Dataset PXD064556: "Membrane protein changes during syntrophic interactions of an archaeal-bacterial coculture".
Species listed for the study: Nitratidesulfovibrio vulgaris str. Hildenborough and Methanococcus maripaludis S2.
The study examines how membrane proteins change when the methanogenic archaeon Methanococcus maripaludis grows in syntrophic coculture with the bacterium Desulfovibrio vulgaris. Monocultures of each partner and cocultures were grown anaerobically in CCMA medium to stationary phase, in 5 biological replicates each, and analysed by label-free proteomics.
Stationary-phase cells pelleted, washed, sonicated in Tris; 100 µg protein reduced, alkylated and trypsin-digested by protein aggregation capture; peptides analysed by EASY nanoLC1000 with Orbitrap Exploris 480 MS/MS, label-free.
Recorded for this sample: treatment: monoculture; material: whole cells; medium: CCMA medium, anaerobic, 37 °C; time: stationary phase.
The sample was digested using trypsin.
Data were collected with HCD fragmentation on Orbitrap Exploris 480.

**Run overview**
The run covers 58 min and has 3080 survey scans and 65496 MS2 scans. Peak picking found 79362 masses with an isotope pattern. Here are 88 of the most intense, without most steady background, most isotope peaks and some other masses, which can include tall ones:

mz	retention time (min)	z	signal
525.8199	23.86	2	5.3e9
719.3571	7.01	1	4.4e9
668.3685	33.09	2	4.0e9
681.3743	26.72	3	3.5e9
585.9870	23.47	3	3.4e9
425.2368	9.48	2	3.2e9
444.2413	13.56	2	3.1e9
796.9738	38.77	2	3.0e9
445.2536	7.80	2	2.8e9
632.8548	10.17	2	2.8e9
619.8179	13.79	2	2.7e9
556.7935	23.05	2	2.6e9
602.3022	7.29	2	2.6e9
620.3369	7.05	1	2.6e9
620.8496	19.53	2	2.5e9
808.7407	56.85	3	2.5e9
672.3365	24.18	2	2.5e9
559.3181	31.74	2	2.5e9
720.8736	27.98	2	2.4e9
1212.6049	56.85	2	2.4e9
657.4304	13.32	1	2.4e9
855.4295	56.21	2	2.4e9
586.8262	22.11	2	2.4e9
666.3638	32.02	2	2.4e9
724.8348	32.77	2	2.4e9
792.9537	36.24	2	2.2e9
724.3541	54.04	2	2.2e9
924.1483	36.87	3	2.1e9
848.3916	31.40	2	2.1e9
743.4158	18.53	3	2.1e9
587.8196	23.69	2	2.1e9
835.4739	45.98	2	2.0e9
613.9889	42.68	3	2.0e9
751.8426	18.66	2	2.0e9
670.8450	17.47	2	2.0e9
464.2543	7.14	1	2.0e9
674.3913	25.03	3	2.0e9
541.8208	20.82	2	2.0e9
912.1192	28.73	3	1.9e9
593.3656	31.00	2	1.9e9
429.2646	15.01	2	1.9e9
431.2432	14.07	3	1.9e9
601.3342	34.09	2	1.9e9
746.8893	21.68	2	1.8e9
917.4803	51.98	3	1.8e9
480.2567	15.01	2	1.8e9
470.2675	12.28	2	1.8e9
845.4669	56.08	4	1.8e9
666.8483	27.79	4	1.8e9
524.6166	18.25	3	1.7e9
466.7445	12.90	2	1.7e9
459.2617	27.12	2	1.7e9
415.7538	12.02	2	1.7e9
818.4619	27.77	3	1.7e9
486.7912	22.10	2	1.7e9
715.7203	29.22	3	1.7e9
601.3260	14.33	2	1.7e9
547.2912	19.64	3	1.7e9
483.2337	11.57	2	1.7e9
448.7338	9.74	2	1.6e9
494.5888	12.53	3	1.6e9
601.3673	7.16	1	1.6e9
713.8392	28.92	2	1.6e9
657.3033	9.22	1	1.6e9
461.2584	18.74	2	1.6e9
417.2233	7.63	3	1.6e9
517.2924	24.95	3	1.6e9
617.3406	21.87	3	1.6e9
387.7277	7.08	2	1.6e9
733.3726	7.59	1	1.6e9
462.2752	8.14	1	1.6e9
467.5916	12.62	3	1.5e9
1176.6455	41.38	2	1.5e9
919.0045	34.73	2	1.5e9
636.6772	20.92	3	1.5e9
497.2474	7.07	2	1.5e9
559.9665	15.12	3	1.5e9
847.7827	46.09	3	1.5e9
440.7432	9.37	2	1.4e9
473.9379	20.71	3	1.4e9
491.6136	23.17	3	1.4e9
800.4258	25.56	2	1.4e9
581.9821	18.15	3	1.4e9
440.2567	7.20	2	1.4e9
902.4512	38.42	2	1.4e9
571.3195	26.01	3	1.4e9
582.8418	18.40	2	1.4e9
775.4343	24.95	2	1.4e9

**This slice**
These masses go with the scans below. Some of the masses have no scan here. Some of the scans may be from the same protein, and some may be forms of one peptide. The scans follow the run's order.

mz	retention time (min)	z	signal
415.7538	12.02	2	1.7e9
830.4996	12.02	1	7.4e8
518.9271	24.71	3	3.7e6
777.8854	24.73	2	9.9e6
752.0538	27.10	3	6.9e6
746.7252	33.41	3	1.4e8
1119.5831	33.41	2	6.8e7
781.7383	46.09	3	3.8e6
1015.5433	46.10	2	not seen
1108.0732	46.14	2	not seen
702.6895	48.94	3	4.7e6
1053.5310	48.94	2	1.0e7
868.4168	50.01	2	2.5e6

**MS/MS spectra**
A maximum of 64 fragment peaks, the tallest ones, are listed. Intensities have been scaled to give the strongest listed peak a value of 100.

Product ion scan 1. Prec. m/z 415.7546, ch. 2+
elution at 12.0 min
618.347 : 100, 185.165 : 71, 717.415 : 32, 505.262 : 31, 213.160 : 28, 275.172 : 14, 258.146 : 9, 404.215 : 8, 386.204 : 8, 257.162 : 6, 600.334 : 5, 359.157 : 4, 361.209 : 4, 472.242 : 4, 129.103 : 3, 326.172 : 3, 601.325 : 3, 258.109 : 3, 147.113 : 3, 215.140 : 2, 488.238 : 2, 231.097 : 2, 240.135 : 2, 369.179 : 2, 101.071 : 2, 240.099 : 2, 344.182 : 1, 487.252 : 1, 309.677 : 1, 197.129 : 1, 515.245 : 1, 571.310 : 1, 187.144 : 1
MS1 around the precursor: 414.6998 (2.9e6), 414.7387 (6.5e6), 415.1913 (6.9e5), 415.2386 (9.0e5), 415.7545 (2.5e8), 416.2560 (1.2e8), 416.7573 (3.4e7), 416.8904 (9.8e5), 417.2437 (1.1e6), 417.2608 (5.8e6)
Putative IDs:
1. IVITEQK (near certain, 99%)
Source protein: F420-dependent methylenetetrahydromethanopterin dehydrogenase (mtd, Q6M099)
Fragment ions: 618.347 = y5+; 185.165 = a2+; 717.415 = y6+; 505.262 = y4+; 213.160 = b2+; 275.172 = y2+; 258.146 = y2-NH3+; 404.215 = y3+; 386.204 = y3-H2O+; 257.162 = y2-H2O+; 600.334 = y5-H2O+; 359.157 = int(TEQ); 472.242 = int(ITEQ); 129.103 = y1-H2O+; 326.172 = int(ITE-H2O); 601.325 = y5-NH3+; 258.109 = int(EQ); 147.113 = y1+; 215.140 = int(IT); 488.238 = y4-NH3+; 231.097 = int(TE); 101.071 = imm. Q; 240.099 = int(EQ-H2O); 344.182 = int(ITE); 487.252 = y4-H2O+; 309.677 = y5++; 197.129 = int(IT-H2O); 187.144 = int(IT-CO)

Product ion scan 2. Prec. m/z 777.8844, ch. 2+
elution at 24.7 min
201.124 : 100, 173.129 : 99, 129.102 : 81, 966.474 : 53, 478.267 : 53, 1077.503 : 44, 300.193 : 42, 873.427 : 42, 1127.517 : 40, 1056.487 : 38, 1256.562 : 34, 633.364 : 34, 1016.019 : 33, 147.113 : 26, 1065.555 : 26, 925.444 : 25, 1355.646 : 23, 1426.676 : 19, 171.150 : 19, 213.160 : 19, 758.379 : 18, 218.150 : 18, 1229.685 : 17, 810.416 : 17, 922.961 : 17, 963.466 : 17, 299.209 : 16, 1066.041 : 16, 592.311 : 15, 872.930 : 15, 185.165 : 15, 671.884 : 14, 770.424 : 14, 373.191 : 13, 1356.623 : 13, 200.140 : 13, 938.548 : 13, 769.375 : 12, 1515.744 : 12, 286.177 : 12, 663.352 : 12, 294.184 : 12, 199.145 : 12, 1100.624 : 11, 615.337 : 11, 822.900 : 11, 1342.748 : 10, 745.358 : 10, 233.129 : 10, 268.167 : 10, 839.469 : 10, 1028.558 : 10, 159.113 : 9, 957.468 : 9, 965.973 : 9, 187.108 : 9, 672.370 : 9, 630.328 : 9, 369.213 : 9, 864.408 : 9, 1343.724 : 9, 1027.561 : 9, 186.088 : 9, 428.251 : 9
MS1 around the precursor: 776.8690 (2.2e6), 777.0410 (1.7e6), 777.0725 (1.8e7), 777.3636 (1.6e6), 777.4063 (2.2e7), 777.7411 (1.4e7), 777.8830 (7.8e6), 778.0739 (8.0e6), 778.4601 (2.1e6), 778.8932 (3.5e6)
Putative IDs:
1. KAVEAMDFANPYAK (near certain, 99%)
Source protein: F420-dependent methylenetetrahydromethanopterin dehydrogenase (mtd, Q6M099)
Fragment ions: 201.124 = y2-NH3+; 129.102 = y1-H2O+; 478.267 = y4+; 1077.503 = b10+; 1127.517 = y10+; 1056.487 = y9+; 1256.562 = y11+; 147.113 = y1+; 925.444 = y8+; 1355.646 = y12+; 1426.676 = y13+; 218.150 = y2+; 810.416 = y7+; 963.466 = b9+; 299.209 = b3+; 592.311 = y5+; 200.140 = b2+; 769.375 = precursor-NH3++; 663.352 = y6+; 745.358 = b7+; 630.328 = b6+; 428.251 = b4+

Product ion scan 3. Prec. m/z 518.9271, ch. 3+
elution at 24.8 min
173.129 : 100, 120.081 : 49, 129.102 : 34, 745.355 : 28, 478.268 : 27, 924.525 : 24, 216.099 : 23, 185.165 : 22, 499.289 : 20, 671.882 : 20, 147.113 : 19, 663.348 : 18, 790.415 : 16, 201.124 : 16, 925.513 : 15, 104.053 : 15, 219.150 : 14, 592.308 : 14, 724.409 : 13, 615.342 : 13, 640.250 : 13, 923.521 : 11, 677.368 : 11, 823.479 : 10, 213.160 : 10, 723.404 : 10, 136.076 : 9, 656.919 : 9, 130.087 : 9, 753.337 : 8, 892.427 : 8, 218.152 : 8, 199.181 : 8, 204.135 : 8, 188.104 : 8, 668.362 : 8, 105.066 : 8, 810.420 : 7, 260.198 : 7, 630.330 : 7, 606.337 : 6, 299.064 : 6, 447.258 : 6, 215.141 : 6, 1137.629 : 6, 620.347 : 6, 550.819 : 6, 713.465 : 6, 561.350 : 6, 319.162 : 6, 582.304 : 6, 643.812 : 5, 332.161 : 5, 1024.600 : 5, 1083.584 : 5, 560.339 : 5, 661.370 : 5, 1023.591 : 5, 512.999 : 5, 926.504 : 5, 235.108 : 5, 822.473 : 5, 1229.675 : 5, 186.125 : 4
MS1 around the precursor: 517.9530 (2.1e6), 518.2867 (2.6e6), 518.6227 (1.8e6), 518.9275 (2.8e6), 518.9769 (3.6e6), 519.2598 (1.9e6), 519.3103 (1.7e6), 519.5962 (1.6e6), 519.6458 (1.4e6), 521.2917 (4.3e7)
Same neutral mass as scan 2, in a different charge state and at about the same time. Recurring here: scan 2's b6+, b7+, y1+, y2+, y4+, y5+, y6+ and y7+.
Putative IDs:
1. KAVEAMDFANPYAK (near certain, 99%)
Source protein: F420-dependent methylenetetrahydromethanopterin dehydrogenase (mtd, Q6M099)
Fragment ions: 120.081 = imm. F; 129.102 = y1-H2O+; 745.355 = b7+; 478.268 = y4+; 499.289 = b5+; 147.113 = y1+; 663.348 = y6+; 201.124 = y2-NH3+; 104.053 = imm. M; 592.308 = y5+; 136.076 = imm. Y; 130.087 = y1-NH3+; 892.427 = b8+; 218.152 = y2+; 810.420 = y7+; 630.330 = b6+; 332.161 = int(PYA)

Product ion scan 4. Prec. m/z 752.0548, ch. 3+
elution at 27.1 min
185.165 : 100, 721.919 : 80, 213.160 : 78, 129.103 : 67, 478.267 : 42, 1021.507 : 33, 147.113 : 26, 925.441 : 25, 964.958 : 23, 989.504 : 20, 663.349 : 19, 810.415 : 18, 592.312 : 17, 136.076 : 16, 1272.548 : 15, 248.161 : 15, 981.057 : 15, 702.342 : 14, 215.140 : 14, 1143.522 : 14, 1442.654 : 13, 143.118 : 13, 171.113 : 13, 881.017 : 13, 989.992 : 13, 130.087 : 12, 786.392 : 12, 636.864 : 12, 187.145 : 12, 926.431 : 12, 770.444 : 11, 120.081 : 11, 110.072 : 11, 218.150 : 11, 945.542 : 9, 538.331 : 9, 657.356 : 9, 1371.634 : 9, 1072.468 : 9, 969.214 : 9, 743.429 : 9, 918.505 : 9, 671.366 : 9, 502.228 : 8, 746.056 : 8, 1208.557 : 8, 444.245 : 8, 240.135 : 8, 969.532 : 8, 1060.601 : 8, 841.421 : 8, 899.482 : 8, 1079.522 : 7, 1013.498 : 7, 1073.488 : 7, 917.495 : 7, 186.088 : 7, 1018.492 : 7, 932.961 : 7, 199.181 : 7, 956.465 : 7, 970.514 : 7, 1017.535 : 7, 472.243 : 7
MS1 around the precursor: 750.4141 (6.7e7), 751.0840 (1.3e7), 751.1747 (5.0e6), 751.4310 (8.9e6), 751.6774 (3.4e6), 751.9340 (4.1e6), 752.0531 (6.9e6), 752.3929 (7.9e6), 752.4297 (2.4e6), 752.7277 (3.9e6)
Relative to scan 3, this peptide measures about 699.38 Da heavier. Recurring here: that scan's y1+, y2+, y4+, y5+, y6+ and y7+.
Putative IDs:
1. IVITEQKAVEAM(ox)DFANPYAK (near certain, 99%)
Source protein: F420-dependent methylenetetrahydromethanopterin dehydrogenase (mtd, Q6M099)
Fragment ions: 185.165 = a2+; 213.160 = b2+; 129.103 = y1-H2O+; 478.267 = y4+; 1021.507 = y18++; 147.113 = y1+; 925.441 = y8+; 964.958 = y17++; 989.504 = y18-CH4SO++; 663.349 = y6+; 810.415 = y7+; 592.312 = y5+; 136.076 = imm. Y; 1272.548 = y11+; 215.140 = int(IT); 1143.522 = y10+; 1442.654 = y13+; 143.118 = int(AV-CO); 171.113 = int(AV); 130.087 = y1-NH3+; 187.145 = int(IT-CO); 120.081 = imm. F; 218.150 = y2+; 538.331 = b5-H2O+; 1371.634 = y12+; 1072.468 = y9+; 746.056 = precursor-H2O+++; 1208.557 = y11-CH4SO+; 1079.522 = y10-CH4SO+; 186.088 = int(AN); 932.961 = y17-CH4SO++; 472.243 = int(ITEQ)

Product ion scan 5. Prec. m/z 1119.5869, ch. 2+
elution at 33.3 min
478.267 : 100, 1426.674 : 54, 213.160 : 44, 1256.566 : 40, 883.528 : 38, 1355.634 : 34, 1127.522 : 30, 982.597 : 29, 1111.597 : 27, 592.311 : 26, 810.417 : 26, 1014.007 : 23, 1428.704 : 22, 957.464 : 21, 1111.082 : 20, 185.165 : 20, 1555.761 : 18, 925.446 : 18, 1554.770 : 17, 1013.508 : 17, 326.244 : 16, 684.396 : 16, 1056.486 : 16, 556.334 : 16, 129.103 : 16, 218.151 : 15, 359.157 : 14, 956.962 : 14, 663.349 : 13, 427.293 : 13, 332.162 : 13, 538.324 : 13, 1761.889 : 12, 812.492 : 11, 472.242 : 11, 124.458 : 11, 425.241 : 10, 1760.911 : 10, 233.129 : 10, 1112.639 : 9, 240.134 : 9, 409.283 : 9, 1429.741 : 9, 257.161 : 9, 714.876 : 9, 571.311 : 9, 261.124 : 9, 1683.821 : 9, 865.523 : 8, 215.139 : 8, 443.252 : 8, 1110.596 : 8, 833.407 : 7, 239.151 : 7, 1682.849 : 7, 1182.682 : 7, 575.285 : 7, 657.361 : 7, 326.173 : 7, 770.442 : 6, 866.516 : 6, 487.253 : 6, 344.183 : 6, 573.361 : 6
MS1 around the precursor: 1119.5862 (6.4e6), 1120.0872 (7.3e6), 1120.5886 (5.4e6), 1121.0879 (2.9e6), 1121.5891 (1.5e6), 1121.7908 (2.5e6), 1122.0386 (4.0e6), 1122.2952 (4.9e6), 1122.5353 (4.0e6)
Against scan 4, the neutral mass is about 15.98 Da lighter. Shared peaks include scan 4's b2+, y2+, y4+, y5+, y6+, y7+ and y8+. Shifted by that mass: scan 4's y9+ to 1056.486, y10+ to 1127.522, y11+ to 1256.566, y12+ to 1355.634, y13+ to 1426.674.
Putative IDs:
1. IVITEQKAVEAMDFANPYAK (near certain, 99%)
Source protein: F420-dependent methylenetetrahydromethanopterin dehydrogenase (mtd, Q6M099)
Fragment ions: 478.267 = y4+; 1426.674 = y13+; 213.160 = b2+; 1256.566 = y11+; 883.528 = b8+; 1355.634 = y12+; 1127.522 = y10+; 982.597 = b9+; 592.311 = y5+; 810.417 = y7+; 1014.007 = y18++ isotope; 957.464 = y17++ isotope; 185.165 = a2+; 1555.761 = y14+ isotope; 925.446 = y8+; 1554.770 = y14+; 1013.508 = y18++; 326.244 = b3+; 684.396 = b6+; 1056.486 = y9+; 556.334 = b5+; 129.103 = y1-H2O+; 218.151 = y2+; 359.157 = int(TEQ); 956.962 = y17++; 663.349 = y6+; 427.293 = b4+; 332.162 = int(PYA); 538.324 = b5-H2O+; 812.492 = b7+; 472.242 = int(ITEQ); 233.129 = int(PY-CO); 409.283 = b4-H2O+; 257.161 = int(QK); 714.876 = b13++; 261.124 = int(PY); 865.523 = b8-H2O+; 215.139 = int(IT); 443.252 = int(VITE); 833.407 = y15-NH3++; 1182.682 = b11+; 575.285 = y5-NH3+; 657.361 = b12++; 326.173 = int(ITE-H2O); 487.253 = int(TEQK); 344.183 = int(ITE)

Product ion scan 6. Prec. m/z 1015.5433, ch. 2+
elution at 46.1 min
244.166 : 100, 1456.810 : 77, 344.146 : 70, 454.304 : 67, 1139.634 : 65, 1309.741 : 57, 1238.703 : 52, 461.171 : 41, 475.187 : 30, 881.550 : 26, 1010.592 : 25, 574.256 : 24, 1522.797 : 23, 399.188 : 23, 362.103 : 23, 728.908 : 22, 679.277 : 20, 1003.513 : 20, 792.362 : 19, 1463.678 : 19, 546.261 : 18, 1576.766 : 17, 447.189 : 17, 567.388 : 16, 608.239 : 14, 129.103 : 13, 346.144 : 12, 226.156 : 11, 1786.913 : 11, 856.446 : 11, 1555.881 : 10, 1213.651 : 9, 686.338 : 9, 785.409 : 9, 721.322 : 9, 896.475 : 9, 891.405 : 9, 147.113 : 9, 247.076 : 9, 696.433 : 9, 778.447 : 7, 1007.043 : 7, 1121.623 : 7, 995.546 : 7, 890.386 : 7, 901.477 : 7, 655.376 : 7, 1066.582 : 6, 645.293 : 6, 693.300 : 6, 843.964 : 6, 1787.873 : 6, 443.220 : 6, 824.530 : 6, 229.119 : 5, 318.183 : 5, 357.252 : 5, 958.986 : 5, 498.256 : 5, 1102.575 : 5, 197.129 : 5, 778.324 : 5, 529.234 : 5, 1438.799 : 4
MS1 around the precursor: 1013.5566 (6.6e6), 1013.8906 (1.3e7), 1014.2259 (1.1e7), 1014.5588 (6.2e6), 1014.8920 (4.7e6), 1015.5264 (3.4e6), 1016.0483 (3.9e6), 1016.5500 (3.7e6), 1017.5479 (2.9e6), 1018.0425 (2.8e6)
Putative IDs:
1. IDDMVFAVEEGKEIPLPK (very likely, 90%)
Source protein: F420-dependent methylenetetrahydromethanopterin dehydrogenase (mtd, Q6M099)
Fragment ions: 244.166 = y2+; 1456.810 = y13+; 344.146 = b3+; 454.304 = y4+; 1139.634 = y10+; 1309.741 = y12+; 1238.703 = y11+; 461.171 = int(DDMV); 475.187 = b4+; 881.550 = y8+; 1010.592 = y9+; 574.256 = b5+; 362.103 = int(DDM); 728.908 = y13++; 792.362 = b7+; 1463.678 = b13+; 546.261 = a5+; 1576.766 = b14+; 447.189 = a4+; 567.388 = y5+; 129.103 = y1-H2O+; 346.144 = int(DMV); 226.156 = y2-H2O+; 1786.913 = b16+; 1555.881 = y14+; 721.322 = b6+; 147.113 = y1+; 247.076 = int(DM); 696.433 = y6+; 778.447 = y14++; 1121.623 = y10-H2O+; 901.477 = y16++; 655.376 = y12++; 843.964 = y15++; 824.530 = y7+; 229.119 = b2+; 318.183 = int(VFA); 357.252 = y3+; 958.986 = y17++; 1438.799 = y13-H2O+

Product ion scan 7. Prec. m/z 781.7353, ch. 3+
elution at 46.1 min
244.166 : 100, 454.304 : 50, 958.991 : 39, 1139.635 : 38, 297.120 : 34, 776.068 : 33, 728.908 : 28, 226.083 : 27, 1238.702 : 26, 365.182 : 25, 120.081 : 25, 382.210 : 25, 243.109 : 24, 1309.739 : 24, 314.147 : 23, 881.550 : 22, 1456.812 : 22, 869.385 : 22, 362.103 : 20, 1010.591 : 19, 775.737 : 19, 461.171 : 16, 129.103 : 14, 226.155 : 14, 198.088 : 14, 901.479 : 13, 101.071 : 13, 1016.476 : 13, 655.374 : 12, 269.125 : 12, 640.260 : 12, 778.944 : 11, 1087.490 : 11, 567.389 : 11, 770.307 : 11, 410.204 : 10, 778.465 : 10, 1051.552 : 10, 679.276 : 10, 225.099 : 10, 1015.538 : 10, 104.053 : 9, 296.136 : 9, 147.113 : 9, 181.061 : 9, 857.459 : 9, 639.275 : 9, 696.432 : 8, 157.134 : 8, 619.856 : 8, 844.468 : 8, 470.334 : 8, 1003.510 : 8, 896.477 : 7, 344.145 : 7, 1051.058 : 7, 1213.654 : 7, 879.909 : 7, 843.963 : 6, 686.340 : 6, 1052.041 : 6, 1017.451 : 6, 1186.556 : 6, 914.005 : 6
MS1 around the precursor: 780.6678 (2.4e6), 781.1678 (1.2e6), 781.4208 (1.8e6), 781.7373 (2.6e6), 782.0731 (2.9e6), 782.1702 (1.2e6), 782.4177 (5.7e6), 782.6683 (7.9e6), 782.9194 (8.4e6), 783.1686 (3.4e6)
Relative to scan 6, the neutral mass is about 313.11 Da heavier. Shared peaks include that scan's y11+, y12+, y12++, y13+, y13++, y15++, y16++ and y17++.
Putative IDs:
1. QNAIDDMVFAVEEGKEIPLPK (near certain, 99%)
Source protein: F420-dependent methylenetetrahydromethanopterin dehydrogenase (mtd, Q6M099)
Fragment ions: 244.166 = y2+; 454.304 = y4+; 958.991 = y17++; 1139.635 = y10+; 297.120 = b3-NH3+; 776.068 = precursor-NH3+++; 728.908 = y13++; 226.083 = b2-NH3+; 1238.702 = y11+; 120.081 = imm. F; 243.109 = b2+; 1309.739 = y12+; 314.147 = b3+; 881.550 = y8+; 1456.812 = y13+; 869.385 = b8-H2O+; 362.103 = int(DDM); 1010.591 = y9+; 775.737 = precursor-H2O+++; 461.171 = int(DDMV); 129.103 = y1-H2O+; 226.155 = y2-H2O+; 901.479 = y16++; 101.071 = a1+; 655.374 = y12++; 640.260 = b6-NH3+; 1087.490 = b10-H2O+; 567.389 = y5+; 410.204 = b4-NH3+; 1051.552 = y19++ isotope; 225.099 = b2-H2O+; 1015.538 = y18++; 104.053 = imm. M; 296.136 = b3-H2O+; 147.113 = y1+; 639.275 = b6-H2O+; 696.432 = y6+; 619.856 = y11++; 844.468 = y15++ isotope; 344.145 = int(IDD); 1051.058 = y19++; 879.909 = b16-H2O++; 843.963 = y15++; 1186.556 = b11-H2O+

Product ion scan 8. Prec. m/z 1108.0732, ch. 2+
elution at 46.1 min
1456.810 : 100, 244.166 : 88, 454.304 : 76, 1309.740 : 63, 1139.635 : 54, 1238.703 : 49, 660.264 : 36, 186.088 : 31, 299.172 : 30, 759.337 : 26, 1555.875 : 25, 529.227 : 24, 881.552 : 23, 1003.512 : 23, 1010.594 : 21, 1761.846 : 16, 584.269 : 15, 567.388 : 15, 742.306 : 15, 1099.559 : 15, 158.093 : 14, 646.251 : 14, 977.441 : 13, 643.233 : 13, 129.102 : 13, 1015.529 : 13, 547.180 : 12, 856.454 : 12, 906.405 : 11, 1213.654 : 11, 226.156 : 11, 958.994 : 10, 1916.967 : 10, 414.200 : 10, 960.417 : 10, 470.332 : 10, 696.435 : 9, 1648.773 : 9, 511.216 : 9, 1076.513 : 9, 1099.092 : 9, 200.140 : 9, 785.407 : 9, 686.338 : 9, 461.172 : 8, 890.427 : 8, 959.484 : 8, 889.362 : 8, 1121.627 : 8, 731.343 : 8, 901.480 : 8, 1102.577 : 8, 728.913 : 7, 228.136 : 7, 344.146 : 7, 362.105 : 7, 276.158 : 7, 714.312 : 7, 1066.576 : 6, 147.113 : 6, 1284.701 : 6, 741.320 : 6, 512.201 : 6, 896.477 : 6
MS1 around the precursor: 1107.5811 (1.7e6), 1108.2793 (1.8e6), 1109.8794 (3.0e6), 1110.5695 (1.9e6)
Compared with scan 7, this peptide measures about 128.05 Da lighter. The peaks in common include that scan's y10+, y11+, y12+, y13+, y13++, y16++, y17++ and y18++. Moved by the same mass: that scan's b3+ to 186.088 (b2+ here).
Putative IDs:
1. NAIDDMVFAVEEGKEIPLPK (near certain, 99%)
Source protein: F420-dependent methylenetetrahydromethanopterin dehydrogenase (mtd, Q6M099)
Fragment ions: 1456.810 = y13+; 244.166 = y2+; 454.304 = y4+; 1309.740 = y12+; 1139.635 = y10+; 1238.703 = y11+; 660.264 = b6+; 186.088 = b2+; 299.172 = b3+; 759.337 = b7+; 1555.875 = y14+; 529.227 = b5+; 881.552 = y8+; 1010.594 = y9+; 1761.846 = b16+; 567.388 = y5+; 742.306 = b7-NH3+; 1099.559 = precursor-NH3++; 158.093 = a2+; 977.441 = b9+; 129.102 = y1-H2O+; 1015.529 = y18++; 906.405 = b8+; 226.156 = y2-H2O+; 958.994 = y17++; 1916.967 = y17+; 414.200 = b4+; 960.417 = b9-NH3+; 696.435 = y6+; 1648.773 = b15+; 511.216 = b5-H2O+; 1076.513 = b10+; 461.172 = int(DDMV); 1121.627 = y10-H2O+; 731.343 = a7+; 901.480 = y16++; 728.913 = y13++; 344.146 = int(IDD); 362.105 = int(DDM); 147.113 = y1+; 741.320 = b7-H2O+; 512.201 = b5-NH3+

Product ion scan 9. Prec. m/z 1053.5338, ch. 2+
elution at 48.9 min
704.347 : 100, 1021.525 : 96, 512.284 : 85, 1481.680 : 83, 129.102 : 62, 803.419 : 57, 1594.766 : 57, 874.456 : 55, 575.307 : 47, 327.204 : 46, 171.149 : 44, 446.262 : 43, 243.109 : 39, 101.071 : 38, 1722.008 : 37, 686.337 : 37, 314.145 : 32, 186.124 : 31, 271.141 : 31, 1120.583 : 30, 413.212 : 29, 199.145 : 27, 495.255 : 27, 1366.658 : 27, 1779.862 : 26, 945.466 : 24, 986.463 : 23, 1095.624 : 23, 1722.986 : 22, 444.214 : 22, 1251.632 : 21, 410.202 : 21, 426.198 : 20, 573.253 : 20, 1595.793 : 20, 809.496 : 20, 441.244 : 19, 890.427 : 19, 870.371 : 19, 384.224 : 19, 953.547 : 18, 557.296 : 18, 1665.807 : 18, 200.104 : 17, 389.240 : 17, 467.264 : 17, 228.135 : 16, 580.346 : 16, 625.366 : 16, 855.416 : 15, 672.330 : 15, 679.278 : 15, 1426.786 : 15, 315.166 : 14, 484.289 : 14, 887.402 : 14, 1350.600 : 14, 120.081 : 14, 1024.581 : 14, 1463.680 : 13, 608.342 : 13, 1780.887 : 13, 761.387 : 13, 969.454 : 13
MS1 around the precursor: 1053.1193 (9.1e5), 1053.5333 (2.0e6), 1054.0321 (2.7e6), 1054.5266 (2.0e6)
Putative IDs:
1. VVQNAIDDMVFAVEEGKEI (near certain, 99%)
Source protein: F420-dependent methylenetetrahydromethanopterin dehydrogenase (mtd, Q6M099)
Fragment ions: 704.347 = y6+; 1021.525 = y9+; 512.284 = b5+; 1481.680 = y13+; 803.419 = y7+; 1594.766 = y14+; 874.456 = y8+; 575.307 = y5+; 327.204 = b3+; 171.149 = a2+; 446.262 = y4+; 243.109 = int(QN); 101.071 = imm. Q; 686.337 = y6-H2O+; 314.145 = int(QNA); 186.124 = int(GK); 1120.583 = y10+; 413.212 = int(VQNA); 199.145 = b2+; 495.255 = b5-NH3+; 1366.658 = y12+; 1779.862 = y16+; 945.466 = y17-H2O++; 986.463 = b9+; 1251.632 = y11+; 441.244 = b4+; 890.427 = y16++; 557.296 = y5-H2O+; 1665.807 = y15+; 389.240 = y3+; 228.135 = int(VQ); 625.366 = b6+; 855.416 = b8+; 315.166 = int(EGK); 484.289 = a5+; 120.081 = imm. F; 1463.680 = y13-H2O+; 608.342 = b6-NH3+

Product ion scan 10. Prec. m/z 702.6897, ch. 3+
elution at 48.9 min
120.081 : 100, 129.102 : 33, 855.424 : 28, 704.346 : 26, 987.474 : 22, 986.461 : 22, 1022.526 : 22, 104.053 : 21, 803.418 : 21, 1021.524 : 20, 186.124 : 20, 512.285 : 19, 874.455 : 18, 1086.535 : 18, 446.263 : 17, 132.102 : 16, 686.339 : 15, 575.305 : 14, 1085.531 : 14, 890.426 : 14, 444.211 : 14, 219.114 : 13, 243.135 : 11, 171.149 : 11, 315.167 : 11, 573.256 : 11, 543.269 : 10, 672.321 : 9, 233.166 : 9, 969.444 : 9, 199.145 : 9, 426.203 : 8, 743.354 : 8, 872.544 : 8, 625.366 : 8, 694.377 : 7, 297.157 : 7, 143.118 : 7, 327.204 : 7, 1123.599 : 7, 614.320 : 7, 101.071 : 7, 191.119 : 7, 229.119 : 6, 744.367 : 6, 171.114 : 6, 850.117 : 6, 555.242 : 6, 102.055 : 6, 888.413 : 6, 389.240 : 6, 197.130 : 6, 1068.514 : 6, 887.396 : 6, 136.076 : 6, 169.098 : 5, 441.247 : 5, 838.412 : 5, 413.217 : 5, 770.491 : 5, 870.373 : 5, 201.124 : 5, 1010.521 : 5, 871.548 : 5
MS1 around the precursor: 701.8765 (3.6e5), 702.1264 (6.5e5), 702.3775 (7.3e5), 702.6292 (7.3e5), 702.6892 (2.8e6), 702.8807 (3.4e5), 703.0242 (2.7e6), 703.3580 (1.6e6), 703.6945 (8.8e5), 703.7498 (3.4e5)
Same neutral mass as scan 9, in a different charge state and at about the same time. Recurring here: scan 9's y3+, y4+, y5+, y6+, y7+, y8+, y9+ and y16++.
Putative IDs:
1. VVQNAIDDMVFAVEEGKEI (near certain, 99%)
Source protein: F420-dependent methylenetetrahydromethanopterin dehydrogenase (mtd, Q6M099)
Fragment ions: 120.081 = imm. F; 855.424 = b8+; 704.346 = y6+; 986.461 = b9+; 1022.526 = y9+ isotope; 104.053 = imm. M; 803.418 = y7+; 1021.524 = y9+; 186.124 = int(GK); 512.285 = b5+; 874.455 = y8+; 1086.535 = b10+ isotope; 446.263 = y4+; 132.102 = y1+; 686.339 = y6-H2O+; 575.305 = y5+; 1085.531 = b10+; 890.426 = y16++; 444.211 = int(EEGK); 219.114 = int(FA); 243.135 = y2-H2O+; 171.149 = a2+; 315.167 = int(EGK); 969.444 = b9-NH3+; 199.145 = b2+; 625.366 = b6+; 297.157 = int(EGK-H2O); 143.118 = int(AV-CO); 327.204 = b3+; 101.071 = imm. Q; 191.119 = int(FA-CO); 229.119 = int(ID); 171.114 = int(AV); 102.055 = imm. E; 389.240 = y3+; 1068.514 = b10-NH3+; 441.247 = b4+; 413.217 = int(VQNA); 201.124 = int(ID-CO)

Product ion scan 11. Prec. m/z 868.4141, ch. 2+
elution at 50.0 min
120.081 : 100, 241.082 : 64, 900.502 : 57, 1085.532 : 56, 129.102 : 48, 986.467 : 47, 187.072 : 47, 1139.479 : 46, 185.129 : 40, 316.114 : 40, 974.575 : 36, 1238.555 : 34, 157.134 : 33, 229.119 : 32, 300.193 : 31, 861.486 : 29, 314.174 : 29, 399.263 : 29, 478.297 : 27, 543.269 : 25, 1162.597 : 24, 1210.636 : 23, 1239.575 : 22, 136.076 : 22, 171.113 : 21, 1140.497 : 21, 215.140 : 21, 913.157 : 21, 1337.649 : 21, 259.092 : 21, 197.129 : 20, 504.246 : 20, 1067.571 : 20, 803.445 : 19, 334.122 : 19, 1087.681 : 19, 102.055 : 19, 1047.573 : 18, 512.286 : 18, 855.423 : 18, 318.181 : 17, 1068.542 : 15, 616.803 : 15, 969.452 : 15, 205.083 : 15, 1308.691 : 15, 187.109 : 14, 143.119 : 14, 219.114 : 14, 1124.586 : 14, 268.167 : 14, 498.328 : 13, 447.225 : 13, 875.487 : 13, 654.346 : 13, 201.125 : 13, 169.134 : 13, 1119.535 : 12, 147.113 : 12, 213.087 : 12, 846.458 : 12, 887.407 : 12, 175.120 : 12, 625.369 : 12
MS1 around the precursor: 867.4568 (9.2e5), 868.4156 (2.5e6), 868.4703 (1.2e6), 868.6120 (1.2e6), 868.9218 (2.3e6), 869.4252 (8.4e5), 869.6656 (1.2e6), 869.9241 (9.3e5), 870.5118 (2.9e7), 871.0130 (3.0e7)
Against scan 10, this peptide measures about 370.23 Da lighter. Recurring here: that scan's b5+, b6+, b8+, b9+ and b10+. Shifted by that mass: that scan's y6+ to 334.122 (y3+ here).
Putative IDs:
1. VVQNAIDDMVFAVEEG (very likely, 90%)
Source protein: F420-dependent methylenetetrahydromethanopterin dehydrogenase (mtd, Q6M099)
Fragment ions: 120.081 = imm. F; 1085.532 = b10+; 986.467 = b9+; 187.072 = y2-H2O+; 316.114 = y3-H2O+; 334.122 = y3+; 102.055 = imm. E; 512.286 = b5+; 855.423 = b8+; 318.181 = int(VFA); 205.083 = y2+; 447.225 = int(FAVE); 625.369 = b6+

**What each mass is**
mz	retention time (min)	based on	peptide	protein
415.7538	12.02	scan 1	IVITEQK	mtd
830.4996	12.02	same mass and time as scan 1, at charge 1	IVITEQK	mtd
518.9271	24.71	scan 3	KAVEAMDFANPYAK	mtd
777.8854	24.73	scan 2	KAVEAMDFANPYAK	mtd
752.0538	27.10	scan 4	IVITEQKAVEAM(ox)DFANPYAK	mtd
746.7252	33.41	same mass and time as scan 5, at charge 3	IVITEQKAVEAMDFANPYAK	mtd
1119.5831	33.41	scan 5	IVITEQKAVEAMDFANPYAK	mtd
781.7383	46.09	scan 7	QNAIDDMVFAVEEGKEIPLPK	mtd
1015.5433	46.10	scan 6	IDDMVFAVEEGKEIPLPK	mtd
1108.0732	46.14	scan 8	NAIDDMVFAVEEGKEIPLPK	mtd
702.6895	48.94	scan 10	VVQNAIDDMVFAVEEGKEI	mtd
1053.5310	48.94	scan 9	VVQNAIDDMVFAVEEGKEI	mtd
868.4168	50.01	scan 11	VVQNAIDDMVFAVEEG	mtd

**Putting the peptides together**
- Scans 1, 2, 3, 4, 5, 6, 7, 8, 9, 10 and 11: 8 peptides of F420-dependent methylenetetrahydromethanopterin dehydrogenase (mtd, Q6M099). These scans cover residues 152-194 of its 277 residues.